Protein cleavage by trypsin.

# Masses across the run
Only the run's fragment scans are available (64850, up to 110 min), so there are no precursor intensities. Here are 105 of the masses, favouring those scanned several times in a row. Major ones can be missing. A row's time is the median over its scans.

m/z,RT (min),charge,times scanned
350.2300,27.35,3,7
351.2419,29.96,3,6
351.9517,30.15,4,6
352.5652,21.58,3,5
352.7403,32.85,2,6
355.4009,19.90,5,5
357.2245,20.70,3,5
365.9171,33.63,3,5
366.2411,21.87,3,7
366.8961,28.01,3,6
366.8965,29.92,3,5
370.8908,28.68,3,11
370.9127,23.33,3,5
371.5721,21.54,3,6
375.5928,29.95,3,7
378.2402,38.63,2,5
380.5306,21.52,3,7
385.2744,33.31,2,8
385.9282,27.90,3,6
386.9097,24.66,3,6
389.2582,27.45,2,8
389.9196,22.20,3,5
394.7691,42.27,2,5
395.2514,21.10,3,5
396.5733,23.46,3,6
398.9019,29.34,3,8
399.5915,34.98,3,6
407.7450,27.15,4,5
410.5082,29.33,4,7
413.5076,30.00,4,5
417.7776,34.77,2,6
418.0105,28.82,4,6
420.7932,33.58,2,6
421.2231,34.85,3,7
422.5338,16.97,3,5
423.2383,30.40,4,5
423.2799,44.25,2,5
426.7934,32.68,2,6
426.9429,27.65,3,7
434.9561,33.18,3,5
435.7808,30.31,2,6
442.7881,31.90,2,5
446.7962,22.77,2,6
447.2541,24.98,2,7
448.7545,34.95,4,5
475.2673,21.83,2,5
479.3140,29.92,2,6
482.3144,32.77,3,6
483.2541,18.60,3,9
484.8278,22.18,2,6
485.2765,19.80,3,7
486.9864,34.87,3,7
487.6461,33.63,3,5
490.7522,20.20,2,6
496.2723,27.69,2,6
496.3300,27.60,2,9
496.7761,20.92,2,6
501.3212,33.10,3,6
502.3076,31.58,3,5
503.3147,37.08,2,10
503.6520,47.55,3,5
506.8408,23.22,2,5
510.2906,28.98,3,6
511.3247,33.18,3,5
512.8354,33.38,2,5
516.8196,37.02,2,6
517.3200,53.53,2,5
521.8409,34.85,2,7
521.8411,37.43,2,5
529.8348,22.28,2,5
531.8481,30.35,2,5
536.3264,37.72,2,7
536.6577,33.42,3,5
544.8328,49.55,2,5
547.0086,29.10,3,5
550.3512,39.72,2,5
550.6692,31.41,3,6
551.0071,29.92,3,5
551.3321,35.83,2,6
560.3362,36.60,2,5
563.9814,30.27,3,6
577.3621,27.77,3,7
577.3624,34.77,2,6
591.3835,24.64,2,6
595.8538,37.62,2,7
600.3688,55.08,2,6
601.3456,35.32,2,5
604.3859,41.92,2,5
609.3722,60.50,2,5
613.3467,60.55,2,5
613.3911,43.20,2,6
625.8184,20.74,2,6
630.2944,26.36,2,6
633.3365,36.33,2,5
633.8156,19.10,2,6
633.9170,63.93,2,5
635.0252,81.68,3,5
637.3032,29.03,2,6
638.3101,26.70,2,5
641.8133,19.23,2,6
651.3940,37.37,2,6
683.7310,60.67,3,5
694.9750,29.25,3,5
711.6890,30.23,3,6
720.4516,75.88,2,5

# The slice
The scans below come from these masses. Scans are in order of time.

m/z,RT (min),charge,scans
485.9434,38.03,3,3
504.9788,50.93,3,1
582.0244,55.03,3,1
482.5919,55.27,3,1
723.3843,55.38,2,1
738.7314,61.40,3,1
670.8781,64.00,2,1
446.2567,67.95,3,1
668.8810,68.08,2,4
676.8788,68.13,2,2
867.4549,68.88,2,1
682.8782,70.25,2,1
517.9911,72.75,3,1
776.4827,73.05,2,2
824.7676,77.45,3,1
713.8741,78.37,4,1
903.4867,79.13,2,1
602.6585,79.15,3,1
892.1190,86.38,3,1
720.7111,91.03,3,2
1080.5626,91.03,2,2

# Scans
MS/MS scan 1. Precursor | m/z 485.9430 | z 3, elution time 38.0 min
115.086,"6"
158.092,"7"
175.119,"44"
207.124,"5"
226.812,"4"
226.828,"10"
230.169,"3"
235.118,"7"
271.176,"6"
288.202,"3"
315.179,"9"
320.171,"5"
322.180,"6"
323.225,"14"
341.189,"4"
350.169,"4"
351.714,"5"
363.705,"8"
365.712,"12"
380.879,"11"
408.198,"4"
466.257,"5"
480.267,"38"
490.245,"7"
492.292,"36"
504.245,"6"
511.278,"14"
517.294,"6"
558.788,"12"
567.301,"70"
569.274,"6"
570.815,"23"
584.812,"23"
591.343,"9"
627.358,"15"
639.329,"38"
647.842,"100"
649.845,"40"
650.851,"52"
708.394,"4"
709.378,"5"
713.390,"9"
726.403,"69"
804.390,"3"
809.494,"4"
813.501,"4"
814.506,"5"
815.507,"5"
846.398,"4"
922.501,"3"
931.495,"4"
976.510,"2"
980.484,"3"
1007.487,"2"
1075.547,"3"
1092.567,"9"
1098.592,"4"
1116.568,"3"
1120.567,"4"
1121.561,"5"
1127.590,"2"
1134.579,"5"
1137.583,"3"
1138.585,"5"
ID: (tmtpro)-Q(-nh3)TGRPHGFLR
Match probability: 0.70
Other contenders: none close
Matched peaks:
115.086,"6" "none"
158.092,"7" "y1-NH3"
175.119,"44" "y1"
207.124,"5" "none"
226.812,"4" "none"
226.828,"10" "none"
230.169,"3" "none"
235.118,"7" "none"
271.176,"6" "y2-NH3"
288.202,"3" "y2"
315.179,"9" "y5++"
320.171,"5" "none"
322.180,"6" "none"
323.225,"14" "none"
341.189,"4" "none"
350.169,"4" "none"
351.714,"5" "none"
363.705,"8" "y6++"
365.712,"12" "b4++"
380.879,"11" "none"
408.198,"4" "none"
466.257,"5" "none"
480.267,"38" "prec-NH3+++"
490.245,"7" "none"
492.292,"36" "y4"
504.245,"6" "none"
511.278,"14" "b7++"
517.294,"6" "b2"
558.788,"12" "none"
567.301,"70" "none"
569.274,"6" "none"
570.815,"23" "none"
584.812,"23" "b8++"
591.343,"9" "none"
627.358,"15" "none"
639.329,"38" "none"
647.842,"100" "none"
649.845,"40" "none"
650.851,"52" "none"
708.394,"4" "none"
709.378,"5" "y6-NH3"
713.390,"9" "b4-NH3"
726.403,"69" "y6"
804.390,"3" "none"
809.494,"4" "none"
813.501,"4" "none"
814.506,"5" "none"
815.507,"5" "none"
846.398,"4" "none"
922.501,"3" "y8-NH3"
931.495,"4" "none"
976.510,"2" "none"
980.484,"3" "none"
1007.487,"2" "none"
1075.547,"3" "none"
1092.567,"9" "none"
1098.592,"4" "none"
1116.568,"3" "none"
1120.567,"4" "none"
1121.561,"5" "none"
1127.590,"2" "none"
1134.579,"5" "none"
1137.583,"3" "none"
1138.585,"5" "none"

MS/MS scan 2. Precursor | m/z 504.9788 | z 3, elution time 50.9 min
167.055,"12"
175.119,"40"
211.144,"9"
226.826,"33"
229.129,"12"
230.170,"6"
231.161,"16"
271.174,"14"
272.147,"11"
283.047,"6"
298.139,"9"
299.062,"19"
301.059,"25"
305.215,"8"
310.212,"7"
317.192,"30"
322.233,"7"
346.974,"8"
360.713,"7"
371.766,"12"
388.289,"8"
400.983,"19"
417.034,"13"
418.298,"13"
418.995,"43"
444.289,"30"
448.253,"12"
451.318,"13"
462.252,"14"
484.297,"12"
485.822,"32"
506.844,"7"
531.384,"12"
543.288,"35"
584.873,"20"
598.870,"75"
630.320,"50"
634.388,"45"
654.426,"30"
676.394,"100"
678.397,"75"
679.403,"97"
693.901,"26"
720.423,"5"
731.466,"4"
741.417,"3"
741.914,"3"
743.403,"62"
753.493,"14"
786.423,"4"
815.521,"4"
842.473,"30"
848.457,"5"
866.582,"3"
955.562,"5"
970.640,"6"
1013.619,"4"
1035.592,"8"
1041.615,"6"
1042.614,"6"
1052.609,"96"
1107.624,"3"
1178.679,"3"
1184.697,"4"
ID: (tmtpro)-RPLVLSPEAAR
Match probability: 0.99
Other contenders: none close
Matched peaks:
167.055,"12" "none"
175.119,"40" "y1"
211.144,"9" "internal PL"
226.826,"33" "none"
229.129,"12" "y2-NH3"
230.170,"6" "none"
231.161,"16" "b1++"
271.174,"14" "b2-NH3++"
272.147,"11" "y5++"
283.047,"6" "none"
298.139,"9" "internal PEA"
299.062,"19" "none"
301.059,"25" "none"
305.215,"8" "intact tag"
310.212,"7" "internal PLV"
317.192,"30" "y3"
322.233,"7" "none"
346.974,"8" "none"
360.713,"7" "none"
371.766,"12" "none"
388.289,"8" "none"
400.983,"19" "none"
417.034,"13" "none"
418.298,"13" "none"
418.995,"43" "none"
444.289,"30" "none"
448.253,"12" "none"
451.318,"13" "none"
462.252,"14" "none"
484.297,"12" "none"
485.822,"32" "b6++"
506.844,"7" "none"
531.384,"12" "none"
543.288,"35" "y5"
584.873,"20" "none"
598.870,"75" "b8++"
630.320,"50" "y6"
634.388,"45" "b9++"
654.426,"30" "b3-NH3"
676.394,"100" "none"
678.397,"75" "none"
679.403,"97" "none"
693.901,"26" "none"
720.423,"5" "none"
731.466,"4" "none"
741.417,"3" "none"
741.914,"3" "none"
743.403,"62" "y7"
753.493,"14" "b4-NH3"
786.423,"4" "none"
815.521,"4" "none"
842.473,"30" "y8"
848.457,"5" "none"
866.582,"3" "b5-NH3"
955.562,"5" "y9"
970.640,"6" "b6"
1013.619,"4" "none"
1035.592,"8" "none"
1041.615,"6" "none"
1042.614,"6" "none"
1052.609,"96" "y10"
1107.624,"3" "none"
1178.679,"3" "none"
1184.697,"4" "none"

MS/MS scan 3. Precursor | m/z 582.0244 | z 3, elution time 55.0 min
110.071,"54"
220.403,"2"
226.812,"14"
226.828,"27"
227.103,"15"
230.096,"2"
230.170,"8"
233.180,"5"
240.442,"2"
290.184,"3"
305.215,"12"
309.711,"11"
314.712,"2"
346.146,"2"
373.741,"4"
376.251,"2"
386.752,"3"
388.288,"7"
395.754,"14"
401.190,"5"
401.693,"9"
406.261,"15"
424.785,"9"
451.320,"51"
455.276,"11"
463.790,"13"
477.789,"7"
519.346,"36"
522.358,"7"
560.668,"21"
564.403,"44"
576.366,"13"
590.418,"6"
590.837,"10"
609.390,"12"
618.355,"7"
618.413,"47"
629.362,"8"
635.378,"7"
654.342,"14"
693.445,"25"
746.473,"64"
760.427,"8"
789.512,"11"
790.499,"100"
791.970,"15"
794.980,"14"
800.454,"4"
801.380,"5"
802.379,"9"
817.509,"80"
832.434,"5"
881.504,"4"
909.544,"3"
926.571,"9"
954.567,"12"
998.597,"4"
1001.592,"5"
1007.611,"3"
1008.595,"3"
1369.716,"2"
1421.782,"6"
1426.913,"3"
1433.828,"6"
ID: (tmtpro)-TLVQAHPELK(tmtpro)
Match probability: 0.99
Other contenders: none close
Matched peaks:
110.071,"54" "imm H"
220.403,"2" "none"
226.812,"14" "none"
226.828,"27" "none"
227.103,"15" "internal PE"
230.096,"2" "none"
230.170,"8" "none"
233.180,"5" "none"
240.442,"2" "none"
290.184,"3" "none"
305.215,"12" "intact tag"
309.711,"11" "none"
314.712,"2" "none"
346.146,"2" "none"
373.741,"4" "none"
376.251,"2" "none"
386.752,"3" "y4-H2O++"
388.288,"7" "none"
395.754,"14" "y4++"
401.190,"5" "none"
401.693,"9" "none"
406.261,"15" "b1"
424.785,"9" "none"
451.320,"51" "y1"
455.276,"11" "y5-H2O++"
463.790,"13" "none"
477.789,"7" "b6++"
519.346,"36" "b2"
522.358,"7" "none"
560.668,"21" "none"
564.403,"44" "y2"
576.366,"13" "none"
590.418,"6" "a3"
590.837,"10" "b8++"
609.390,"12" "none"
618.355,"7" "none"
618.413,"47" "b3"
629.362,"8" "none"
635.378,"7" "none"
654.342,"14" "none"
693.445,"25" "y3"
746.473,"64" "b4"
760.427,"8" "none"
789.512,"11" "a5"
790.499,"100" "y4"
791.970,"15" "none"
794.980,"14" "none"
800.454,"4" "none"
801.380,"5" "none"
802.379,"9" "none"
817.509,"80" "b5"
832.434,"5" "none"
881.504,"4" "none"
909.544,"3" "y5-H2O"
926.571,"9" "a6"
954.567,"12" "b6"
998.597,"4" "y6"
1001.592,"5" "none"
1007.611,"3" "none"
1008.595,"3" "none"
1369.716,"2" "none"
1421.782,"6" "none"
1426.913,"3" "none"
1433.828,"6" "none"

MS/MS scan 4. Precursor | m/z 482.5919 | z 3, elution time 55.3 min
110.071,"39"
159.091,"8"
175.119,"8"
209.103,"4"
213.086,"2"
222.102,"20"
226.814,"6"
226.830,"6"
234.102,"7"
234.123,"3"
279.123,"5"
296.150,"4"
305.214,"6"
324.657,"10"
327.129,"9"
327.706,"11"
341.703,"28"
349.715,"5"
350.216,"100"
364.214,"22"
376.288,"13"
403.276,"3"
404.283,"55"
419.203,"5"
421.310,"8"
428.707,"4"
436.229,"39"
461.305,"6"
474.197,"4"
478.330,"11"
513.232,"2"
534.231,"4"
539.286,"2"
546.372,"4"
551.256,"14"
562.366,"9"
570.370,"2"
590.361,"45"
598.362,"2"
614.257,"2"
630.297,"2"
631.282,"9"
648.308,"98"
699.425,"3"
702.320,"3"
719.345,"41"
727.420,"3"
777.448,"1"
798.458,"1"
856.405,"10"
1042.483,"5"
ID: (tmtpro)-VWHAPDNFR
Match probability: 0.99
Other contenders: none close
Matched peaks:
110.071,"39" "imm H"
159.091,"8" "imm W"
175.119,"8" "y1"
209.103,"4" "internal HA"
213.086,"2" "internal PD"
222.102,"20" "none"
226.814,"6" "none"
226.830,"6" "none"
234.102,"7" "none"
234.123,"3" "none"
279.123,"5" "none"
296.150,"4" "none"
305.214,"6" "intact tag"
324.657,"10" "y5++"
327.129,"9" "internal PDN"
327.706,"11" "none"
341.703,"28" "none"
349.715,"5" "none"
350.216,"100" "none"
364.214,"22" "b3++"
376.288,"13" "a1"
403.276,"3" "none"
404.283,"55" "b1"
419.203,"5" "y3-NH3"
421.310,"8" "none"
428.707,"4" "y7++"
436.229,"39" "y3"
461.305,"6" "none"
474.197,"4" "internal PDNF"
478.330,"11" "none"
513.232,"2" "y8-NH3++"
534.231,"4" "y4-NH3"
539.286,"2" "none"
546.372,"4" "none"
551.256,"14" "y4"
562.366,"9" "a2"
570.370,"2" "none"
590.361,"45" "b2"
598.362,"2" "none"
614.257,"2" "none"
630.297,"2" "y5-H2O"
631.282,"9" "y5-NH3"
648.308,"98" "y5"
699.425,"3" "a3"
702.320,"3" "y6-NH3"
719.345,"41" "y6"
727.420,"3" "b3"
777.448,"1" "none"
798.458,"1" "b4"
856.405,"10" "y7"
1042.483,"5" "y8"

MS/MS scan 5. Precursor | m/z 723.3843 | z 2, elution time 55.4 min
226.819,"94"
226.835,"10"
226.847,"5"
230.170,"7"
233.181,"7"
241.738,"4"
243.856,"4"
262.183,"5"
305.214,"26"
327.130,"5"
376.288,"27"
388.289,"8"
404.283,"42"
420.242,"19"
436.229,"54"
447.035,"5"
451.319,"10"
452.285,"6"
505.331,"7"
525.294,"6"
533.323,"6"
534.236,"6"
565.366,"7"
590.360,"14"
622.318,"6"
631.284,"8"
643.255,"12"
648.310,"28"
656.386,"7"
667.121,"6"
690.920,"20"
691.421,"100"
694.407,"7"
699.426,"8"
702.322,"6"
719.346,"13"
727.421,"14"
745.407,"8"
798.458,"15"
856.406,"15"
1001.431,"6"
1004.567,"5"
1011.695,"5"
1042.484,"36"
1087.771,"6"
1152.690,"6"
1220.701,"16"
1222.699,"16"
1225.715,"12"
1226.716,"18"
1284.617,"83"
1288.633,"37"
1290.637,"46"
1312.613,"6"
Same neutral mass as scan 4, in a different charge state and at about the same time. The peaks in common include scan 4's b2, b3, b4, y3, y5, y6, y7 and y8.
ID: (tmtpro)-VWHAPDNFR
Match probability: 0.99
Other contenders: none close
Matched peaks:
226.819,"94" "none"
226.835,"10" "none"
226.847,"5" "none"
230.170,"7" "none"
233.181,"7" "none"
241.738,"4" "none"
243.856,"4" "none"
262.183,"5" "none"
305.214,"26" "intact tag"
327.130,"5" "internal PDN"
376.288,"27" "a1"
388.289,"8" "none"
404.283,"42" "b1"
420.242,"19" "none"
436.229,"54" "y3"
447.035,"5" "none"
451.319,"10" "none"
452.285,"6" "none"
505.331,"7" "none"
525.294,"6" "none"
533.323,"6" "none"
534.236,"6" "y4-NH3"
565.366,"7" "none"
590.360,"14" "b2"
622.318,"6" "none"
631.284,"8" "y5-NH3"
643.255,"12" "none"
648.310,"28" "y5"
656.386,"7" "none"
667.121,"6" "none"
690.920,"20" "none"
691.421,"100" "none"
694.407,"7" "none"
699.426,"8" "a3"
702.322,"6" "y6-NH3"
719.346,"13" "y6"
727.421,"14" "b3"
745.407,"8" "none"
798.458,"15" "b4"
856.406,"15" "y7"
1001.431,"6" "none"
1004.567,"5" "none"
1011.695,"5" "none"
1042.484,"36" "y8"
1087.771,"6" "none"
1152.690,"6" "none"
1220.701,"16" "none"
1222.699,"16" "none"
1225.715,"12" "none"
1226.716,"18" "none"
1284.617,"83" "none"
1288.633,"37" "none"
1290.637,"46" "none"
1312.613,"6" "none"

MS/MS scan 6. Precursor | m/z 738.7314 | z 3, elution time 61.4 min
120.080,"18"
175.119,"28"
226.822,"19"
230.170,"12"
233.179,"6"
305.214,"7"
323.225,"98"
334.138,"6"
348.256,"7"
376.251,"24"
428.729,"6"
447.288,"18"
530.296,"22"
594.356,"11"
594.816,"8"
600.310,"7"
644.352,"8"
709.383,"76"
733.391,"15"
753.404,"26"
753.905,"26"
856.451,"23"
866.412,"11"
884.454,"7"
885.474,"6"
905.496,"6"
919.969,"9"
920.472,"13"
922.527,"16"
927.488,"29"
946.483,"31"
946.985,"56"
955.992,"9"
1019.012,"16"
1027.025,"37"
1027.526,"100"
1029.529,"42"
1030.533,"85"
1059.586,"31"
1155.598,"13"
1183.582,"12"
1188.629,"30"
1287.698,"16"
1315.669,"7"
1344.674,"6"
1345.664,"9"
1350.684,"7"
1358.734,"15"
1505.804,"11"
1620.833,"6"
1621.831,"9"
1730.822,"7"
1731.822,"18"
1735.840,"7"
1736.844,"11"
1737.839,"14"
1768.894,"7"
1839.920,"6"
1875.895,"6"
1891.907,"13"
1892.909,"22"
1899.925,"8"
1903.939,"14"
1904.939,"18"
ID: no peptide assigned

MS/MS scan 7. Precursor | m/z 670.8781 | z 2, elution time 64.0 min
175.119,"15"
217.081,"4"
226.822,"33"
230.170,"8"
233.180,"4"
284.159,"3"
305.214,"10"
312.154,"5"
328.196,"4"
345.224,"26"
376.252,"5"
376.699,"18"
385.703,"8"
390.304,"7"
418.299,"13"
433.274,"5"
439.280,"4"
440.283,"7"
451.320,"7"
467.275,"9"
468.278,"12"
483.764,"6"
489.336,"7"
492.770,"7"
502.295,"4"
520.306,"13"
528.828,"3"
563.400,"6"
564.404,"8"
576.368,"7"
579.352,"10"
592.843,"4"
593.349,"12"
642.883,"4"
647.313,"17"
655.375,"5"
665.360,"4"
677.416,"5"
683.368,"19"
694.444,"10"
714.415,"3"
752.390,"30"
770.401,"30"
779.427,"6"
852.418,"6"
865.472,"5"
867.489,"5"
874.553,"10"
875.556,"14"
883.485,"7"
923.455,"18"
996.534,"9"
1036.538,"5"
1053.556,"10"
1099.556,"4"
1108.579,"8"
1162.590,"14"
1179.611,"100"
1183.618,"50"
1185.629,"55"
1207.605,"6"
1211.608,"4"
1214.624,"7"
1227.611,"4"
ID: (tmtpro)-LASTW(kyn)EGIR
Match probability: 0.90
Other contenders: none close
Matched peaks:
175.119,"15" "y1"
217.081,"4" "none"
226.822,"33" "none"
230.170,"8" "none"
233.180,"4" "none"
284.159,"3" "none"
305.214,"10" "intact tag"
312.154,"5" "none"
328.196,"4" "y3-NH3"
345.224,"26" "y3"
376.252,"5" "none"
376.699,"18" "none"
385.703,"8" "none"
390.304,"7" "a1"
418.299,"13" "b1"
433.274,"5" "none"
439.280,"4" "none"
440.283,"7" "none"
451.320,"7" "none"
467.275,"9" "none"
468.278,"12" "none"
483.764,"6" "none"
489.336,"7" "b2"
492.770,"7" "none"
502.295,"4" "none"
520.306,"13" "none"
528.828,"3" "none"
563.400,"6" "none"
564.404,"8" "none"
576.368,"7" "b3"
579.352,"10" "none"
592.843,"4" "none"
593.349,"12" "none"
642.883,"4" "none"
647.313,"17" "y5-NH3"
655.375,"5" "none"
665.360,"4" "none"
677.416,"5" "b4"
683.368,"19" "none"
694.444,"10" "none"
714.415,"3" "none"
752.390,"30" "none"
770.401,"30" "none"
779.427,"6" "none"
852.418,"6" "y7"
865.472,"5" "none"
867.489,"5" "b5"
874.553,"10" "none"
875.556,"14" "none"
883.485,"7" "none"
923.455,"18" "y8"
996.534,"9" "b6"
1036.538,"5" "none"
1053.556,"10" "b7"
1099.556,"4" "none"
1108.579,"8" "none"
1162.590,"14" "none"
1179.611,"100" "none"
1183.618,"50" "none"
1185.629,"55" "none"
1207.605,"6" "none"
1211.608,"4" "none"
1214.624,"7" "none"
1227.611,"4" "none"

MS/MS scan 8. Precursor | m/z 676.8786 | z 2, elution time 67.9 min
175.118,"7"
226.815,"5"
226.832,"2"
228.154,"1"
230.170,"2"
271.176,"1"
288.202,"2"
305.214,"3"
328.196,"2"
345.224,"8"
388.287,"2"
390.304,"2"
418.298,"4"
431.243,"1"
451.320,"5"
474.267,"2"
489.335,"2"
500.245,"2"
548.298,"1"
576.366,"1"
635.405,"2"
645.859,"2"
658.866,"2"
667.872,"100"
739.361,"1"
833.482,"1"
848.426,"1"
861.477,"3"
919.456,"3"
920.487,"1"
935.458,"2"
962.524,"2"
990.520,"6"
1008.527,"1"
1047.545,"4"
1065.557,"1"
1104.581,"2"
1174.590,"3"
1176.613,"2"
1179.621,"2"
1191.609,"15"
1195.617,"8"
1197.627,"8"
Relative to scan 7, this peptide measures about 12.00 Da heavier. Shared peaks include scan 7's b1, b2, b3, y1 and y3. Moved by the same mass: scan 7's b6 to 1008.527, b7 to 1065.557, y8 to 935.458.
ID: (tmtpro)-LASTW(ox)EGIR
Match probability: 0.75
Other contenders: none close
Matched peaks:
175.118,"7" "y1"
226.815,"5" "none"
226.832,"2" "none"
228.154,"1" "none"
230.170,"2" "none"
271.176,"1" "y2-NH3"
288.202,"2" "y2"
305.214,"3" "intact tag"
328.196,"2" "y3-NH3"
345.224,"8" "y3"
388.287,"2" "none"
390.304,"2" "a1"
418.298,"4" "b1"
431.243,"1" "none"
451.320,"5" "none"
474.267,"2" "y4"
489.335,"2" "b2"
500.245,"2" "none"
548.298,"1" "none"
576.366,"1" "b3"
635.405,"2" "none"
645.859,"2" "none"
658.866,"2" "none"
667.872,"100" "prec-H2O++"
739.361,"1" "none"
833.482,"1" "none"
848.426,"1" "none"
861.477,"3" "b5-H2O"
919.456,"3" "none"
920.487,"1" "none"
935.458,"2" "y8"
962.524,"2" "none"
990.520,"6" "b6-H2O"
1008.527,"1" "b6"
1047.545,"4" "b7-H2O"
1065.557,"1" "b7"
1104.581,"2" "none"
1174.590,"3" "none"
1176.613,"2" "none"
1179.621,"2" "none"
1191.609,"15" "none"
1195.617,"8" "none"
1197.627,"8" "none"

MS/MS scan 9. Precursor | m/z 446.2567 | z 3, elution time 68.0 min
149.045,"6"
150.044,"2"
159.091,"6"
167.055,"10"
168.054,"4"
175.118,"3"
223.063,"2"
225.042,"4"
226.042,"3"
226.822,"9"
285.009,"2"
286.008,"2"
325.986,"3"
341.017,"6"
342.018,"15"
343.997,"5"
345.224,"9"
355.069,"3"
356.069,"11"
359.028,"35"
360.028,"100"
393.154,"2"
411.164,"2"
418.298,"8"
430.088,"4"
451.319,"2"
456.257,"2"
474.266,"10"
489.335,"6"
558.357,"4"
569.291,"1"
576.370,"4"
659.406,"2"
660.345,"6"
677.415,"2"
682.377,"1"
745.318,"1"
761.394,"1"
Compared with scan 7, this peptide measures about 3.99 Da lighter. The peaks in common include that scan's b1, b2, b3, b4, y1 and y3.
ID: (tmtpro)-LASTWEGIR
Match probability: 0.99
Other contenders: none close
Matched peaks:
149.045,"6" "none"
150.044,"2" "none"
159.091,"6" "imm W"
167.055,"10" "none"
168.054,"4" "none"
175.118,"3" "y1"
223.063,"2" "none"
225.042,"4" "none"
226.042,"3" "none"
226.822,"9" "none"
285.009,"2" "none"
286.008,"2" "none"
325.986,"3" "none"
341.017,"6" "none"
342.018,"15" "none"
343.997,"5" "none"
345.224,"9" "y3"
355.069,"3" "none"
356.069,"11" "none"
359.028,"35" "none"
360.028,"100" "none"
393.154,"2" "none"
411.164,"2" "none"
418.298,"8" "b1"
430.088,"4" "none"
451.319,"2" "none"
456.257,"2" "y4-H2O"
474.266,"10" "y4"
489.335,"6" "b2"
558.357,"4" "b3-H2O"
569.291,"1" "none"
576.370,"4" "b3"
659.406,"2" "b4-H2O"
660.345,"6" "y5"
677.415,"2" "b4"
682.377,"1" "none"
745.318,"1" "none"
761.394,"1" "y6"

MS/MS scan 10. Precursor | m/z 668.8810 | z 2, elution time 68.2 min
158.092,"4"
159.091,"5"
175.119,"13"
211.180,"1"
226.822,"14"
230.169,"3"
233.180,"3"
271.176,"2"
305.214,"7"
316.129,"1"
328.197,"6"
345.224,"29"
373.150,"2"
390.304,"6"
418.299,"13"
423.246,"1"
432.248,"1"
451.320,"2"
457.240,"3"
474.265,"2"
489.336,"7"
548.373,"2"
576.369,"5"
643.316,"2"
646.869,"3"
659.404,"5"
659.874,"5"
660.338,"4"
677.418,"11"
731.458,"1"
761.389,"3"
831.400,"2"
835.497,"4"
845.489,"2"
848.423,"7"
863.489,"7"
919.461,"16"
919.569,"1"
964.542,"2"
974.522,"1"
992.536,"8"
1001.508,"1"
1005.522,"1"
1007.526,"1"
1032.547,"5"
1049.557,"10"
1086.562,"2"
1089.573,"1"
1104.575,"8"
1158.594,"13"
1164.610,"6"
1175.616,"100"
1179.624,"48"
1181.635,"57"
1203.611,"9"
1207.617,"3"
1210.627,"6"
Same neutral mass as scan 9, at another charge and at about the same time. Recurring here: that scan's b2, b3, b4, y1, y3, y4, y5 and y6.
ID: (tmtpro)-LASTWEGIR
Match probability: 0.99
Other contenders: none close
Matched peaks:
158.092,"4" "y1-NH3"
159.091,"5" "imm W"
175.119,"13" "y1"
211.180,"1" "none"
226.822,"14" "none"
230.169,"3" "none"
233.180,"3" "none"
271.176,"2" "y2-NH3"
305.214,"7" "intact tag"
316.129,"1" "none"
328.197,"6" "y3-NH3"
345.224,"29" "y3"
373.150,"2" "internal WEG"
390.304,"6" "a1"
418.299,"13" "b1"
423.246,"1" "none"
432.248,"1" "none"
451.320,"2" "none"
457.240,"3" "y4-NH3"
474.265,"2" "y4"
489.336,"7" "b2"
548.373,"2" "a3"
576.369,"5" "b3"
643.316,"2" "y5-NH3"
646.869,"3" "none"
659.404,"5" "b4-H2O"
659.874,"5" "prec-H2O++"
660.338,"4" "y5"
677.418,"11" "b4"
731.458,"1" "none"
761.389,"3" "y6"
831.400,"2" "y7-NH3"
835.497,"4" "a5"
845.489,"2" "b5-H2O"
848.423,"7" "y7"
863.489,"7" "b5"
919.461,"16" "y8"
919.569,"1" "none"
964.542,"2" "a6"
974.522,"1" "b6-H2O"
992.536,"8" "b6"
1001.508,"1" "none"
1005.522,"1" "none"
1007.526,"1" "none"
1032.547,"5" "none"
1049.557,"10" "b7"
1086.562,"2" "none"
1089.573,"1" "none"
1104.575,"8" "none"
1158.594,"13" "none"
1164.610,"6" "none"
1175.616,"100" "none"
1179.624,"48" "none"
1181.635,"57" "none"
1203.611,"9" "none"
1207.617,"3" "none"
1210.627,"6" "none"

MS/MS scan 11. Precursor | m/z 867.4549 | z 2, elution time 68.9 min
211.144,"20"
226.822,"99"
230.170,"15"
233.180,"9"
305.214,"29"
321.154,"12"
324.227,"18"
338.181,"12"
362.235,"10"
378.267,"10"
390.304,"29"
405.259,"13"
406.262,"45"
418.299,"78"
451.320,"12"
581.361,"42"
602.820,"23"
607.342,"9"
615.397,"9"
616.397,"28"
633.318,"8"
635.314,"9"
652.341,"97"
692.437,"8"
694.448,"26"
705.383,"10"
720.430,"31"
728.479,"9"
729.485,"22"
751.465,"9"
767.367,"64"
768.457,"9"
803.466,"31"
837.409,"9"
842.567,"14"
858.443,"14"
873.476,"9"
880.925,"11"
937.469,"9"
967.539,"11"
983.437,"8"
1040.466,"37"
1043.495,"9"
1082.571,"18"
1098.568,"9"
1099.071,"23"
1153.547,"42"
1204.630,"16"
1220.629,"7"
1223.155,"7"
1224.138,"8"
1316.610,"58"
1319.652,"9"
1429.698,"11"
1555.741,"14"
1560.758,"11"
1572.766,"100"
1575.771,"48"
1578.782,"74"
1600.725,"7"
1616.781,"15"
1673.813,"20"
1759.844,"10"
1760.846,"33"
ID: (tmtpro)-LYIGTDDNSLYR
Match probability: 0.99
Other contenders: none close
Matched peaks:
211.144,"20" "none"
226.822,"99" "none"
230.170,"15" "none"
233.180,"9" "none"
305.214,"29" "intact tag"
321.154,"12" "y2-NH3"
324.227,"18" "none"
338.181,"12" "y2"
362.235,"10" "none"
378.267,"10" "none"
390.304,"29" "a1"
405.259,"13" "none"
406.262,"45" "none"
418.299,"78" "b1"
451.320,"12" "none"
581.361,"42" "b2"
602.820,"23" "none"
607.342,"9" "none"
615.397,"9" "none"
616.397,"28" "none"
633.318,"8" "none"
635.314,"9" "y5-NH3"
652.341,"97" "y5"
692.437,"8" "none"
694.448,"26" "b3"
705.383,"10" "none"
720.430,"31" "none"
728.479,"9" "none"
729.485,"22" "none"
751.465,"9" "b4"
767.367,"64" "y6"
768.457,"9" "none"
803.466,"31" "none"
837.409,"9" "none"
842.567,"14" "none"
858.443,"14" "prec-H2O++"
873.476,"9" "none"
880.925,"11" "none"
937.469,"9" "none"
967.539,"11" "b6"
983.437,"8" "y8"
1040.466,"37" "y9"
1043.495,"9" "none"
1082.571,"18" "b7"
1098.568,"9" "none"
1099.071,"23" "none"
1153.547,"42" "y10"
1204.630,"16" "none"
1220.629,"7" "none"
1223.155,"7" "none"
1224.138,"8" "none"
1316.610,"58" "y11"
1319.652,"9" "none"
1429.698,"11" "none"
1555.741,"14" "none"
1560.758,"11" "none"
1572.766,"100" "none"
1575.771,"48" "none"
1578.782,"74" "none"
1600.725,"7" "none"
1616.781,"15" "none"
1673.813,"20" "none"
1759.844,"10" "none"
1760.846,"33" "none"
Further peaks fit a co-eluting peptide: (tmtpro)-TPLIISGPAEDSSEMYK(tmtpro)R, charge 3, m/z 868.14; its peaks: b3 616.397, b4 729.485, b5 842.567, y7 1204.630, y8 1319.652, y11 1616.781, y12 1673.813, y13 1760.846

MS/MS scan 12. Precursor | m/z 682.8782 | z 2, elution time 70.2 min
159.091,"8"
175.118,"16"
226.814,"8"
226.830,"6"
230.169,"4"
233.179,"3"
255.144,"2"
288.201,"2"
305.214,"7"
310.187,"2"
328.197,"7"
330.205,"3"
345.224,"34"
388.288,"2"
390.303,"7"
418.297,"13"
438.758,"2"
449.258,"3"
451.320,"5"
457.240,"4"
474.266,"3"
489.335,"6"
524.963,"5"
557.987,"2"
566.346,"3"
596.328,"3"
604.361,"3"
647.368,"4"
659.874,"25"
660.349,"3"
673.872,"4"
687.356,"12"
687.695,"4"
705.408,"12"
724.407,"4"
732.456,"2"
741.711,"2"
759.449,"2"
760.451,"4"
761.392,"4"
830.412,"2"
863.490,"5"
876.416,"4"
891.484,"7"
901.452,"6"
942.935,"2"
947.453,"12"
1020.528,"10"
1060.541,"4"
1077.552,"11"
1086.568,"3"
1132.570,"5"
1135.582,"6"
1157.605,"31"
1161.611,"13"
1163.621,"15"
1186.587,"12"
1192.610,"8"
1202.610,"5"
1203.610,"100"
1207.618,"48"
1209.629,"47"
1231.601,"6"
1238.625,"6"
Relative to scan 9, the neutral mass is about 27.99 Da heavier. Recurring here: that scan's b1, b2, y1, y3, y4, y5 and y6. Shifted by that mass: scan 9's b3 to 604.361, b4 to 705.408.
ID: (tmtpro)-LAS(fo)TWEGIR
Match probability: 0.90
Other contenders: none close
Matched peaks:
159.091,"8" "imm W"
175.118,"16" "y1"
226.814,"8" "none"
226.830,"6" "none"
230.169,"4" "none"
233.179,"3" "none"
255.144,"2" "none"
288.201,"2" "y2"
305.214,"7" "intact tag"
310.187,"2" "none"
328.197,"7" "y3-NH3"
330.205,"3" "none"
345.224,"34" "y3"
388.288,"2" "none"
390.303,"7" "a1"
418.297,"13" "b1"
438.758,"2" "none"
449.258,"3" "none"
451.320,"5" "none"
457.240,"4" "y4-NH3"
474.266,"3" "y4"
489.335,"6" "b2"
524.963,"5" "none"
557.987,"2" "none"
566.346,"3" "none"
596.328,"3" "none"
604.361,"3" "b3"
647.368,"4" "none"
659.874,"25" "none"
660.349,"3" "y5"
673.872,"4" "prec-H2O++"
687.356,"12" "none"
687.695,"4" "none"
705.408,"12" "b4"
724.407,"4" "none"
732.456,"2" "none"
741.711,"2" "none"
759.449,"2" "none"
760.451,"4" "none"
761.392,"4" "y6"
830.412,"2" "none"
863.490,"5" "a5"
876.416,"4" "y7"
891.484,"7" "b5"
901.452,"6" "none"
942.935,"2" "none"
947.453,"12" "y8"
1020.528,"10" "b6"
1060.541,"4" "none"
1077.552,"11" "b7"
1086.568,"3" "none"
1132.570,"5" "none"
1135.582,"6" "none"
1157.605,"31" "none"
1161.611,"13" "none"
1163.621,"15" "none"
1186.587,"12" "none"
1192.610,"8" "none"
1202.610,"5" "none"
1203.610,"100" "none"
1207.618,"48" "none"
1209.629,"47" "none"
1231.601,"6" "none"
1238.625,"6" "none"

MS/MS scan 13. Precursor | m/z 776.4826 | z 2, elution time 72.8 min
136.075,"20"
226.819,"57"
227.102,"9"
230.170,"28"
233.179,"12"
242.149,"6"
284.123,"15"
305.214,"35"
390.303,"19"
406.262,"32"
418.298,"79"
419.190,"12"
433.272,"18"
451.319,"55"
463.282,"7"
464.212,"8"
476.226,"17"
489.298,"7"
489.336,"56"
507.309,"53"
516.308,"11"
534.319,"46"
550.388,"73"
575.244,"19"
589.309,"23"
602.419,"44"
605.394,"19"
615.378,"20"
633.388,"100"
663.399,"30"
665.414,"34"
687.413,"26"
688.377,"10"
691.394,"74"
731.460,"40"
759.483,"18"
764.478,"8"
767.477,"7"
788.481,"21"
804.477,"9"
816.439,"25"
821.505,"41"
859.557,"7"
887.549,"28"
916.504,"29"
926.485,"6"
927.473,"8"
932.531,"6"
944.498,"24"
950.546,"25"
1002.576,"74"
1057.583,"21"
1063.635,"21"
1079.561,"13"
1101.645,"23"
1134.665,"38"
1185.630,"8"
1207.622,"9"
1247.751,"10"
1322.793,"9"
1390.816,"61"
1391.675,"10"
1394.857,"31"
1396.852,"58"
ID: (tmtpro)-LALEGVDVK(tmtpro)
Match probability: 0.99
Other contenders: none close
Matched peaks:
136.075,"20" "none"
226.819,"57" "none"
227.102,"9" "none"
230.170,"28" "none"
233.179,"12" "none"
242.149,"6" "none"
284.123,"15" "none"
305.214,"35" "intact tag"
390.303,"19" "a1"
406.262,"32" "none"
418.298,"79" "b1"
419.190,"12" "none"
433.272,"18" "none"
451.319,"55" "y1"
463.282,"7" "none"
464.212,"8" "none"
476.226,"17" "none"
489.298,"7" "none"
489.336,"56" "b2"
507.309,"53" "none"
516.308,"11" "none"
534.319,"46" "none"
550.388,"73" "y2"
575.244,"19" "none"
589.309,"23" "none"
602.419,"44" "b3"
605.394,"19" "none"
615.378,"20" "none"
633.388,"100" "none"
663.399,"30" "none"
665.414,"34" "y3"
687.413,"26" "none"
688.377,"10" "none"
691.394,"74" "none"
731.460,"40" "b4"
759.483,"18" "none"
764.478,"8" "y4"
767.477,"7" "prec-H2O++"
788.481,"21" "b5"
804.477,"9" "y5-NH3"
816.439,"25" "none"
821.505,"41" "y5"
859.557,"7" "a6"
887.549,"28" "b6"
916.504,"29" "none"
926.485,"6" "none"
927.473,"8" "none"
932.531,"6" "y6-H2O"
944.498,"24" "none"
950.546,"25" "y6"
1002.576,"74" "b7"
1057.583,"21" "none"
1063.635,"21" "y7"
1079.561,"13" "none"
1101.645,"23" "b8"
1134.665,"38" "y8"
1185.630,"8" "none"
1207.622,"9" "none"
1247.751,"10" "none"
1322.793,"9" "none"
1390.816,"61" "none"
1391.675,"10" "none"
1394.857,"31" "none"
1396.852,"58" "none"

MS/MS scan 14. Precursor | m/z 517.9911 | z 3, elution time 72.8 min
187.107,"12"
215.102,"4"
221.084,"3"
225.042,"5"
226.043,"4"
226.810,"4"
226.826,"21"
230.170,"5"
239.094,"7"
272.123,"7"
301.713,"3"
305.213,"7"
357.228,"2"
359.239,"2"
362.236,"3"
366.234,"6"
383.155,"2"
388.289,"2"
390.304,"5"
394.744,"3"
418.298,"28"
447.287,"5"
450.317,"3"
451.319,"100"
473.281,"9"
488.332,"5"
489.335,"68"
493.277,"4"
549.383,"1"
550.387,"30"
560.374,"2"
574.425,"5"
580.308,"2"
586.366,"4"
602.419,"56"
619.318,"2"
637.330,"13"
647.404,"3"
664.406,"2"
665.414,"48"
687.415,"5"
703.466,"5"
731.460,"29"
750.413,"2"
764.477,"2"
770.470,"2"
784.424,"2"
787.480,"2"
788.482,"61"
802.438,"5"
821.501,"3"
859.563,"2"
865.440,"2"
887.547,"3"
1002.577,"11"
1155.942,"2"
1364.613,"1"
Same neutral mass as scan 13, in a different charge state and at about the same time. Shared peaks include scan 13's b5, b6, b7, y1, y2, y3, y4 and y5.
ID: (tmtpro)-LALEGVDVK(tmtpro)
Match probability: 0.99
Other contenders: none close
Matched peaks:
187.107,"12" "internal VD-CO"
215.102,"4" "internal VD"
221.084,"3" "none"
225.042,"5" "none"
226.043,"4" "none"
226.810,"4" "none"
226.826,"21" "none"
230.170,"5" "none"
239.094,"7" "none"
272.123,"7" "internal GVD"
301.713,"3" "none"
305.213,"7" "intact tag"
357.228,"2" "none"
359.239,"2" "none"
362.236,"3" "none"
366.234,"6" "none"
383.155,"2" "none"
388.289,"2" "none"
390.304,"5" "a1"
394.744,"3" "none"
418.298,"28" "b1"
447.287,"5" "none"
450.317,"3" "none"
451.319,"100" "y1"
473.281,"9" "none"
488.332,"5" "none"
489.335,"68" "b2"
493.277,"4" "none"
549.383,"1" "none"
550.387,"30" "y2"
560.374,"2" "none"
574.425,"5" "a3"
580.308,"2" "none"
586.366,"4" "none"
602.419,"56" "b3"
619.318,"2" "none"
637.330,"13" "none"
647.404,"3" "y3-H2O"
664.406,"2" "none"
665.414,"48" "y3"
687.415,"5" "none"
703.466,"5" "a4"
731.460,"29" "b4"
750.413,"2" "none"
764.477,"2" "y4"
770.470,"2" "b5-H2O"
784.424,"2" "none"
787.480,"2" "none"
788.482,"61" "b5"
802.438,"5" "none"
821.501,"3" "y5"
859.563,"2" "none"
865.440,"2" "none"
887.547,"3" "b6"
1002.577,"11" "b7"
1155.942,"2" "none"
1364.613,"1" "none"

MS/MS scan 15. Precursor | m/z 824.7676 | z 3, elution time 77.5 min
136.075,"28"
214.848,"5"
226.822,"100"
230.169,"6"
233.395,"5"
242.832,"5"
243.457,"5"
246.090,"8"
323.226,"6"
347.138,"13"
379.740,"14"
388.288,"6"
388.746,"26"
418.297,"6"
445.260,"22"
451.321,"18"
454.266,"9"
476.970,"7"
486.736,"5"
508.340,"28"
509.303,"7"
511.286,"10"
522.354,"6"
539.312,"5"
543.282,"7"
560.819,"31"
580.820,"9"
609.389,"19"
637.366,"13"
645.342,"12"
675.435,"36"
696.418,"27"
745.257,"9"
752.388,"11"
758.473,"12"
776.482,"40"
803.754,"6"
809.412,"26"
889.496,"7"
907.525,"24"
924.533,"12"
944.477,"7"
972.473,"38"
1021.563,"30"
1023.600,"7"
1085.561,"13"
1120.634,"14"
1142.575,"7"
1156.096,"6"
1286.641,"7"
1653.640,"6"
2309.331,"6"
ID: (tmtpro)-GFQN(deam)GYLGSGYVDLSTGK(tmtpro)
Match probability: 0.99
Other contenders: none close
Matched peaks:
136.075,"28" "imm Y"
214.848,"5" "none"
226.822,"100" "none"
230.169,"6" "none"
233.395,"5" "none"
242.832,"5" "none"
243.457,"5" "none"
246.090,"8" "none"
323.226,"6" "none"
347.138,"13" "none"
379.740,"14" "none"
388.288,"6" "none"
388.746,"26" "none"
418.297,"6" "none"
445.260,"22" "none"
451.321,"18" "y1"
454.266,"9" "none"
476.970,"7" "none"
486.736,"5" "none"
508.340,"28" "y2"
509.303,"7" "b2"
511.286,"10" "none"
522.354,"6" "none"
539.312,"5" "none"
543.282,"7" "none"
560.819,"31" "none"
580.820,"9" "none"
609.389,"19" "y3"
637.366,"13" "b3"
645.342,"12" "none"
675.435,"36" "none"
696.418,"27" "y4"
745.257,"9" "none"
752.388,"11" "b4"
758.473,"12" "none"
776.482,"40" "none"
803.754,"6" "none"
809.412,"26" "b5"
889.496,"7" "none"
907.525,"24" "none"
924.533,"12" "y6"
944.477,"7" "a6"
972.473,"38" "b6"
1021.563,"30" "none"
1023.600,"7" "y7"
1085.561,"13" "b7"
1120.634,"14" "none"
1142.575,"7" "b8"
1156.096,"6" "none"
1286.641,"7" "b10"
1653.640,"6" "none"
2309.331,"6" "none"

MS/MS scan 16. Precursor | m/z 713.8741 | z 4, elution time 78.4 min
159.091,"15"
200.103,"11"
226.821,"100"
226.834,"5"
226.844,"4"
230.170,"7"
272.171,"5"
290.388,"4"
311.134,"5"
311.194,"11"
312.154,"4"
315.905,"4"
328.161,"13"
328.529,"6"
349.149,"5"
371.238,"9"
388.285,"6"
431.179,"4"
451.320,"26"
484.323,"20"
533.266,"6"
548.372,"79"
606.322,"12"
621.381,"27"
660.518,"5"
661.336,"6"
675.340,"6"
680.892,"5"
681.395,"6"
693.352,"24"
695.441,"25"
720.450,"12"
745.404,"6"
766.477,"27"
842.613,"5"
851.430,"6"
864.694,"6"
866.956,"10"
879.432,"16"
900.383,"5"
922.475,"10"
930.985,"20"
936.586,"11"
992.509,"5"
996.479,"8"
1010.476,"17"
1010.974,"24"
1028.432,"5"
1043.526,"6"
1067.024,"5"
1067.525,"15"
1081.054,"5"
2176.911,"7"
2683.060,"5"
ID: (tmtpro)-WDSWLQEQDREQNIVHIVPR
Match probability: 0.99
Other contenders: none close
Matched peaks:
159.091,"15" "imm W"
200.103,"11" "none"
226.821,"100" "none"
226.834,"5" "none"
226.844,"4" "none"
230.170,"7" "none"
272.171,"5" "y2"
290.388,"4" "none"
311.134,"5" "none"
311.194,"11" "y5++"
312.154,"4" "none"
315.905,"4" "none"
328.161,"13" "none"
328.529,"6" "none"
349.149,"5" "none"
371.238,"9" "y3"
388.285,"6" "none"
431.179,"4" "none"
451.320,"26" "none"
484.323,"20" "y4"
533.266,"6" "none"
548.372,"79" "none"
606.322,"12" "b2"
621.381,"27" "y5"
660.518,"5" "none"
661.336,"6" "none"
675.340,"6" "b3-H2O"
680.892,"5" "y11++"
681.395,"6" "y11++ 13C"
693.352,"24" "b3"
695.441,"25" "none"
720.450,"12" "y6"
745.404,"6" "none"
766.477,"27" "none"
842.613,"5" "none"
851.430,"6" "a4"
864.694,"6" "none"
866.956,"10" "y14++"
879.432,"16" "b4"
900.383,"5" "none"
922.475,"10" "y15-NH3++"
930.985,"20" "y15++"
936.586,"11" "none"
992.509,"5" "b5"
996.479,"8" "none"
1010.476,"17" "b13++"
1010.974,"24" "b13++ 13C"
1028.432,"5" "none"
1043.526,"6" "none"
1067.024,"5" "b14++"
1067.525,"15" "none"
1081.054,"5" "none"
2176.911,"7" "none"
2683.060,"5" "none"

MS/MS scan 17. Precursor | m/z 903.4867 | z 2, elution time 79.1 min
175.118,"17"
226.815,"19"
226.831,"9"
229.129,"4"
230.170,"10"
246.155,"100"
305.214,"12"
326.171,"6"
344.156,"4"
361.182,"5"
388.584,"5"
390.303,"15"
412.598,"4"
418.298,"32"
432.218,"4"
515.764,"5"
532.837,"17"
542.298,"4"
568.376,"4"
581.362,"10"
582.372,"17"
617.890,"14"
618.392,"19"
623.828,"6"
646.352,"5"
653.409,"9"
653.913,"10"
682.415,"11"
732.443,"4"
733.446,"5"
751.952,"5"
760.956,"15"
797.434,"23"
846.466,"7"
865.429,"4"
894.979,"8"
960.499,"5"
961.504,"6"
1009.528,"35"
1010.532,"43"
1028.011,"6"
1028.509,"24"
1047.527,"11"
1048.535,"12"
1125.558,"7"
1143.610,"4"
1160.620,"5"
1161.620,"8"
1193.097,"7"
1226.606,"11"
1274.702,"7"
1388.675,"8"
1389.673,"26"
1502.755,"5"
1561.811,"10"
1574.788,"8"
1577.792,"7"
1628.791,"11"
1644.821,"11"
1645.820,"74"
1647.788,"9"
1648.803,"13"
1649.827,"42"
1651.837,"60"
ID: (tmtpro)-LYTDYSLLTADAR
Match probability: 0.99
Other contenders: none close
Matched peaks:
175.118,"17" "y1"
226.815,"19" "none"
226.831,"9" "none"
229.129,"4" "y2-NH3"
230.170,"10" "none"
246.155,"100" "y2"
305.214,"12" "intact tag"
326.171,"6" "none"
344.156,"4" "y3-NH3"
361.182,"5" "y3"
388.584,"5" "none"
390.303,"15" "a1"
412.598,"4" "none"
418.298,"32" "b1"
432.218,"4" "y4"
515.764,"5" "none"
532.837,"17" "none"
542.298,"4" "none"
568.376,"4" "none"
581.362,"10" "b2"
582.372,"17" "none"
617.890,"14" "none"
618.392,"19" "none"
623.828,"6" "none"
646.352,"5" "y6"
653.409,"9" "none"
653.913,"10" "none"
682.415,"11" "b3"
732.443,"4" "none"
733.446,"5" "none"
751.952,"5" "none"
760.956,"15" "none"
797.434,"23" "b4"
846.466,"7" "y8"
865.429,"4" "none"
894.979,"8" "prec-NH3++"
960.499,"5" "b5"
961.504,"6" "none"
1009.528,"35" "y9"
1010.532,"43" "y9 13C"
1028.011,"6" "none"
1028.509,"24" "none"
1047.527,"11" "b6"
1048.535,"12" "b6 13C"
1125.558,"7" "none"
1143.610,"4" "none"
1160.620,"5" "b7"
1161.620,"8" "none"
1193.097,"7" "none"
1226.606,"11" "none"
1274.702,"7" "none"
1388.675,"8" "y12"
1389.673,"26" "none"
1502.755,"5" "none"
1561.811,"10" "none"
1574.788,"8" "none"
1577.792,"7" "none"
1628.791,"11" "none"
1644.821,"11" "none"
1645.820,"74" "none"
1647.788,"9" "none"
1648.803,"13" "none"
1649.827,"42" "none"
1651.837,"60" "none"

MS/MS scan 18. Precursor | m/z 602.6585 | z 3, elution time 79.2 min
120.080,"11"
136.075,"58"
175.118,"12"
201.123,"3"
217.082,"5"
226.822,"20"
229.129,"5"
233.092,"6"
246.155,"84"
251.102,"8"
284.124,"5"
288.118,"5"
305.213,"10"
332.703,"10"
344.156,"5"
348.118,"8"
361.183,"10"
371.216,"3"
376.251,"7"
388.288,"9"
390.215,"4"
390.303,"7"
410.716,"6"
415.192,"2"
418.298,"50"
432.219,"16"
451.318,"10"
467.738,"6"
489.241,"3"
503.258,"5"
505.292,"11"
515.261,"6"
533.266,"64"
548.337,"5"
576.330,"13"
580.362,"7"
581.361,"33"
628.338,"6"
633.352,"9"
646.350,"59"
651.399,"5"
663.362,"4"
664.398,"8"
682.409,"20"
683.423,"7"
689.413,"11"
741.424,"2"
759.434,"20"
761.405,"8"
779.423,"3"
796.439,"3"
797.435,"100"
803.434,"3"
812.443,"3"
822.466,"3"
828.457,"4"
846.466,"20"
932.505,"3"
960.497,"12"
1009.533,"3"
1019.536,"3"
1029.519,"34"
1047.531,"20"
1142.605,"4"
The same neutral mass as scan 17, at another charge and at about the same time. Recurring here: that scan's b6, y1, y2, y3, y4, y6, y8 and y9.
ID: (tmtpro)-LYTDYSLLTADAR
Match probability: 0.99
Other contenders: none close
Matched peaks:
120.080,"11" "none"
136.075,"58" "imm Y"
175.118,"12" "y1"
201.123,"3" "internal SL"
217.082,"5" "internal TD"
226.822,"20" "none"
229.129,"5" "y2-NH3"
233.092,"6" "internal YS-H2O"
246.155,"84" "y2"
251.102,"8" "internal YS"
284.124,"5" "none"
288.118,"5" "internal TAD"
305.213,"10" "intact tag"
332.703,"10" "none"
344.156,"5" "y3-NH3"
348.118,"8" "none"
361.183,"10" "y3"
371.216,"3" "y7-H2O++"
376.251,"7" "none"
388.288,"9" "none"
390.215,"4" "none"
390.303,"7" "a1"
410.716,"6" "none"
415.192,"2" "y4-NH3"
418.298,"50" "b1"
432.219,"16" "y4"
451.318,"10" "none"
467.738,"6" "none"
489.241,"3" "none"
503.258,"5" "none"
505.292,"11" "none"
515.261,"6" "y5-H2O"
533.266,"64" "y5"
548.337,"5" "none"
576.330,"13" "none"
580.362,"7" "none"
581.361,"33" "b2"
628.338,"6" "y6-H2O"
633.352,"9" "none"
646.350,"59" "y6"
651.399,"5" "none"
663.362,"4" "none"
664.398,"8" "b3-H2O"
682.409,"20" "b3"
683.423,"7" "none"
689.413,"11" "none"
741.424,"2" "y7-H2O"
759.434,"20" "y7"
761.405,"8" "none"
779.423,"3" "b4-H2O"
796.439,"3" "none"
797.435,"100" "b4"
803.434,"3" "none"
812.443,"3" "none"
822.466,"3" "none"
828.457,"4" "y8-H2O"
846.466,"20" "y8"
932.505,"3" "a5"
960.497,"12" "b5"
1009.533,"3" "y9"
1019.536,"3" "a6"
1029.519,"34" "b6-H2O"
1047.531,"20" "b6"
1142.605,"4" "b7-H2O"

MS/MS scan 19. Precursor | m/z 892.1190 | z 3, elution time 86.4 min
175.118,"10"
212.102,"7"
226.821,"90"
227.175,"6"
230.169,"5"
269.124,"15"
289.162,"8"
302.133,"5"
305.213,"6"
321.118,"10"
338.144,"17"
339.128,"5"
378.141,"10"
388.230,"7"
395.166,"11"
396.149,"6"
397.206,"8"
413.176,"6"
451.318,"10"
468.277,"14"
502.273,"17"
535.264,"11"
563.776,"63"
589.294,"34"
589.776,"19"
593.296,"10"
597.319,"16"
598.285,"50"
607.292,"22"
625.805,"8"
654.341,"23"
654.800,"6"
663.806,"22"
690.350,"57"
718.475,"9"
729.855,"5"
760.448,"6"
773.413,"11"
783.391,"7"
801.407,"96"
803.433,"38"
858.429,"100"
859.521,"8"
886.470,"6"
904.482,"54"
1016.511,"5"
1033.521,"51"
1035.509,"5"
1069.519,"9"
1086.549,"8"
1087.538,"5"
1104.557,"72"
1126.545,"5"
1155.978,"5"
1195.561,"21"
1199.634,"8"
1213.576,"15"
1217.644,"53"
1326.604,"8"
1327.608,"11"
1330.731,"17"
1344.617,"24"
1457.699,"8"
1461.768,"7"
ID: (tmtpro)-YEGFGPNGSMIIAETLTSNVNR
Match probability: 0.99
Other contenders: none close
Matched peaks:
175.118,"10" "y1"
212.102,"7" "internal PN"
226.821,"90" "none"
227.175,"6" "internal II"
230.169,"5" "none"
269.124,"15" "internal GPN"
289.162,"8" "y2"
302.133,"5" "internal AET"
305.213,"6" "intact tag"
321.118,"10" "none"
338.144,"17" "none"
339.128,"5" "none"
378.141,"10" "none"
388.230,"7" "y3"
395.166,"11" "none"
396.149,"6" "none"
397.206,"8" "none"
413.176,"6" "none"
451.318,"10" "none"
468.277,"14" "b1"
502.273,"17" "y4"
535.264,"11" "none"
563.776,"63" "none"
589.294,"34" "none"
589.776,"19" "none"
593.296,"10" "none"
597.319,"16" "b2"
598.285,"50" "none"
607.292,"22" "none"
625.805,"8" "none"
654.341,"23" "b3"
654.800,"6" "none"
663.806,"22" "none"
690.350,"57" "y6"
718.475,"9" "none"
729.855,"5" "none"
760.448,"6" "none"
773.413,"11" "a4"
783.391,"7" "b4-H2O"
801.407,"96" "b4"
803.433,"38" "y7"
858.429,"100" "b5"
859.521,"8" "none"
886.470,"6" "y8-H2O"
904.482,"54" "y8"
1016.511,"5" "none"
1033.521,"51" "y9"
1035.509,"5" "none"
1069.519,"9" "b7"
1086.549,"8" "y10-H2O"
1087.538,"5" "y10-NH3"
1104.557,"72" "y10"
1126.545,"5" "b8"
1155.978,"5" "none"
1195.561,"21" "b9-H2O"
1199.634,"8" "y11-H2O"
1213.576,"15" "b9"
1217.644,"53" "y11"
1326.604,"8" "b10-H2O"
1327.608,"11" "b10-H2O 13C"
1330.731,"17" "y12"
1344.617,"24" "b10"
1457.699,"8" "b11"
1461.768,"7" "y13"

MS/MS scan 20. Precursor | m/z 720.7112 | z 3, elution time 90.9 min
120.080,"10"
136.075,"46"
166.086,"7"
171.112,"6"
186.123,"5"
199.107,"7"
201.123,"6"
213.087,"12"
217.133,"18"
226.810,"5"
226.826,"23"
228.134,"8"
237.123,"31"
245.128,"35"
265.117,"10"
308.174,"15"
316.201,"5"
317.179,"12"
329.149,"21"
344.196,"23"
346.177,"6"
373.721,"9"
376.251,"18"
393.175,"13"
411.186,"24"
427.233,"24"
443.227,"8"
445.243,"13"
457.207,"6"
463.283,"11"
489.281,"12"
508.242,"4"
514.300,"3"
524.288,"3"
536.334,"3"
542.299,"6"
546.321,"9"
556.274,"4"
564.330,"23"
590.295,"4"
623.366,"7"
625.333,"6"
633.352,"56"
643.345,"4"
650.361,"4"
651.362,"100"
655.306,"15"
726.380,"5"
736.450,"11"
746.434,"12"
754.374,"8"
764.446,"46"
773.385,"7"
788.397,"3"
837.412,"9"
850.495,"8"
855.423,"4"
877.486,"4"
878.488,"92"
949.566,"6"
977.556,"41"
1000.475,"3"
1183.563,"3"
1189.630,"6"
ID: (tmtpro)-ASTSINVPDPTPFVTYF
Match probability: 0.99
Other contenders: none close
Matched peaks:
120.080,"10" "imm F"
136.075,"46" "imm Y"
166.086,"7" "y1"
171.112,"6" "internal PT-CO"
186.123,"5" "none"
199.107,"7" "internal PT"
201.123,"6" "internal SI"
213.087,"12" "internal PD"
217.133,"18" "internal PF-CO"
226.810,"5" "none"
226.826,"23" "none"
228.134,"8" "internal IN"
237.123,"31" "internal TY-CO"
245.128,"35" "internal PF"
265.117,"10" "internal TY"
308.174,"15" "none"
316.201,"5" "none"
317.179,"12" "none"
329.149,"21" "y2"
344.196,"23" "internal PFV"
346.177,"6" "internal TPF"
373.721,"9" "none"
376.251,"18" "b1"
393.175,"13" "none"
411.186,"24" "internal PDPT"
427.233,"24" "none"
443.227,"8" "internal PTPF"
445.243,"13" "internal TPFV"
457.207,"6" "none"
463.283,"11" "b2"
489.281,"12" "none"
508.242,"4" "internal PDPTP"
514.300,"3" "none"
524.288,"3" "none"
536.334,"3" "a3"
542.299,"6" "internal PTPFV"
546.321,"9" "b3-H2O"
556.274,"4" "none"
564.330,"23" "b3"
590.295,"4" "none"
623.366,"7" "a4"
625.333,"6" "none"
633.352,"56" "b4-H2O"
643.345,"4" "internal PTPFVT"
650.361,"4" "none"
651.362,"100" "b4"
655.306,"15" "internal PDPTPF"
726.380,"5" "none"
736.450,"11" "a5"
746.434,"12" "b5-H2O"
754.374,"8" "none"
764.446,"46" "b5"
773.385,"7" "y6"
788.397,"3" "none"
837.412,"9" "none"
850.495,"8" "a6"
855.423,"4" "none"
877.486,"4" "none"
878.488,"92" "b6"
949.566,"6" "a7"
977.556,"41" "b7"
1000.475,"3" "none"
1183.563,"3" "y10"
1189.630,"6" "b9"

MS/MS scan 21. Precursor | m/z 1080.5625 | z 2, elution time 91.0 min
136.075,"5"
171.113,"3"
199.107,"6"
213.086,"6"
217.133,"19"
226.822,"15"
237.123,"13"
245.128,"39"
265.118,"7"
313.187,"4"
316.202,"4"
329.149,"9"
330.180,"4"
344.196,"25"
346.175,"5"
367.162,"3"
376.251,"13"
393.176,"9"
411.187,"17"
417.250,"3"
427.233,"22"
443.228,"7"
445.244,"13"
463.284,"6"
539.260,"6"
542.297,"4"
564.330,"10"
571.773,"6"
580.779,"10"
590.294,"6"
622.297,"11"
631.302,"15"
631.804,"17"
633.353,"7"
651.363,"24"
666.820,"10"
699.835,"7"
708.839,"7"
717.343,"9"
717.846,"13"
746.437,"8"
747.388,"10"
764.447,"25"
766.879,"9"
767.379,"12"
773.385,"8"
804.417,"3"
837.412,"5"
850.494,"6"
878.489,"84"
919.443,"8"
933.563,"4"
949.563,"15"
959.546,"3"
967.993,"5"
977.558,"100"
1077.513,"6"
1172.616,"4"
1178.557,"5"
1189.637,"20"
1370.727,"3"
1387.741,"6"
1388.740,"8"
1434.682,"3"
The same neutral mass as scan 20, at another charge and at about the same time. The peaks in common include scan 20's b3, b4, b5, b6, b7, b9, y2 and y6.
ID: (tmtpro)-ASTSINVPDPTPFVTYF
Match probability: 0.99
Other contenders: none close
Matched peaks:
136.075,"5" "imm Y"
171.113,"3" "internal PT-CO"
199.107,"6" "internal PT"
213.086,"6" "internal PD"
217.133,"19" "internal PF-CO"
226.822,"15" "none"
237.123,"13" "internal TY-CO"
245.128,"39" "internal PF"
265.118,"7" "internal TY"
313.187,"4" "none"
316.202,"4" "none"
329.149,"9" "y2"
330.180,"4" "none"
344.196,"25" "internal PFV"
346.175,"5" "internal TPF"
367.162,"3" "none"
376.251,"13" "b1"
393.176,"9" "none"
411.187,"17" "internal PDPT"
417.250,"3" "none"
427.233,"22" "none"
443.228,"7" "internal PTPF"
445.244,"13" "internal TPFV"
463.284,"6" "b2"
539.260,"6" "none"
542.297,"4" "internal PTPFV"
564.330,"10" "b3"
571.773,"6" "none"
580.779,"10" "none"
590.294,"6" "none"
622.297,"11" "none"
631.302,"15" "none"
631.804,"17" "none"
633.353,"7" "b4-H2O"
651.363,"24" "b4"
666.820,"10" "none"
699.835,"7" "none"
708.839,"7" "none"
717.343,"9" "none"
717.846,"13" "none"
746.437,"8" "b5-H2O"
747.388,"10" "none"
764.447,"25" "b5"
766.879,"9" "none"
767.379,"12" "none"
773.385,"8" "y6"
804.417,"3" "none"
837.412,"5" "none"
850.494,"6" "a6"
878.489,"84" "b6"
919.443,"8" "none"
933.563,"4" "none"
949.563,"15" "a7"
959.546,"3" "b7-H2O"
967.993,"5" "none"
977.558,"100" "b7"
1077.513,"6" "none"
1172.616,"4" "b9-NH3"
1178.557,"5" "none"
1189.637,"20" "b9"
1370.727,"3" "none"
1387.741,"6" "b11"
1388.740,"8" "b11 13C"
1434.682,"3" "none"

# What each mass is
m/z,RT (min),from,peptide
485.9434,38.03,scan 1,(tmtpro)-Q(-nh3)TGRPHGFLR (uncertain)
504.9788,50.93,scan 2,(tmtpro)-RPLVLSPEAAR
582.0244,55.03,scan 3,(tmtpro)-TLVQAHPELK(tmtpro)
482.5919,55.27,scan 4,(tmtpro)-VWHAPDNFR
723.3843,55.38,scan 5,(tmtpro)-VWHAPDNFR
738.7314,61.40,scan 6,unknown
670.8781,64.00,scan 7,(tmtpro)-LASTW(kyn)EGIR
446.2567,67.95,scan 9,(tmtpro)-LASTWEGIR
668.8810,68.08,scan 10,(tmtpro)-LASTWEGIR
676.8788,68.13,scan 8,(tmtpro)-LASTW(ox)EGIR (uncertain)
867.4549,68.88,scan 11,(tmtpro)-LYIGTDDNSLYR
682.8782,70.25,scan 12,(tmtpro)-LAS(fo)TWEGIR
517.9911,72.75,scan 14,(tmtpro)-LALEGVDVK(tmtpro)
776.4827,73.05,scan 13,(tmtpro)-LALEGVDVK(tmtpro)
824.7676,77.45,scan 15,(tmtpro)-GFQN(deam)GYLGSGYVDLSTGK(tmtpro)
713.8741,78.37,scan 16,(tmtpro)-WDSWLQEQDREQNIVHIVPR
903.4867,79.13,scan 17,(tmtpro)-LYTDYSLLTADAR
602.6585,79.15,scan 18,(tmtpro)-LYTDYSLLTADAR
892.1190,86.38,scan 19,(tmtpro)-YEGFGPNGSMIIAETLTSNVNR
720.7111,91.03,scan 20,(tmtpro)-ASTSINVPDPTPFVTYF
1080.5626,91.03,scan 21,(tmtpro)-ASTSINVPDPTPFVTYF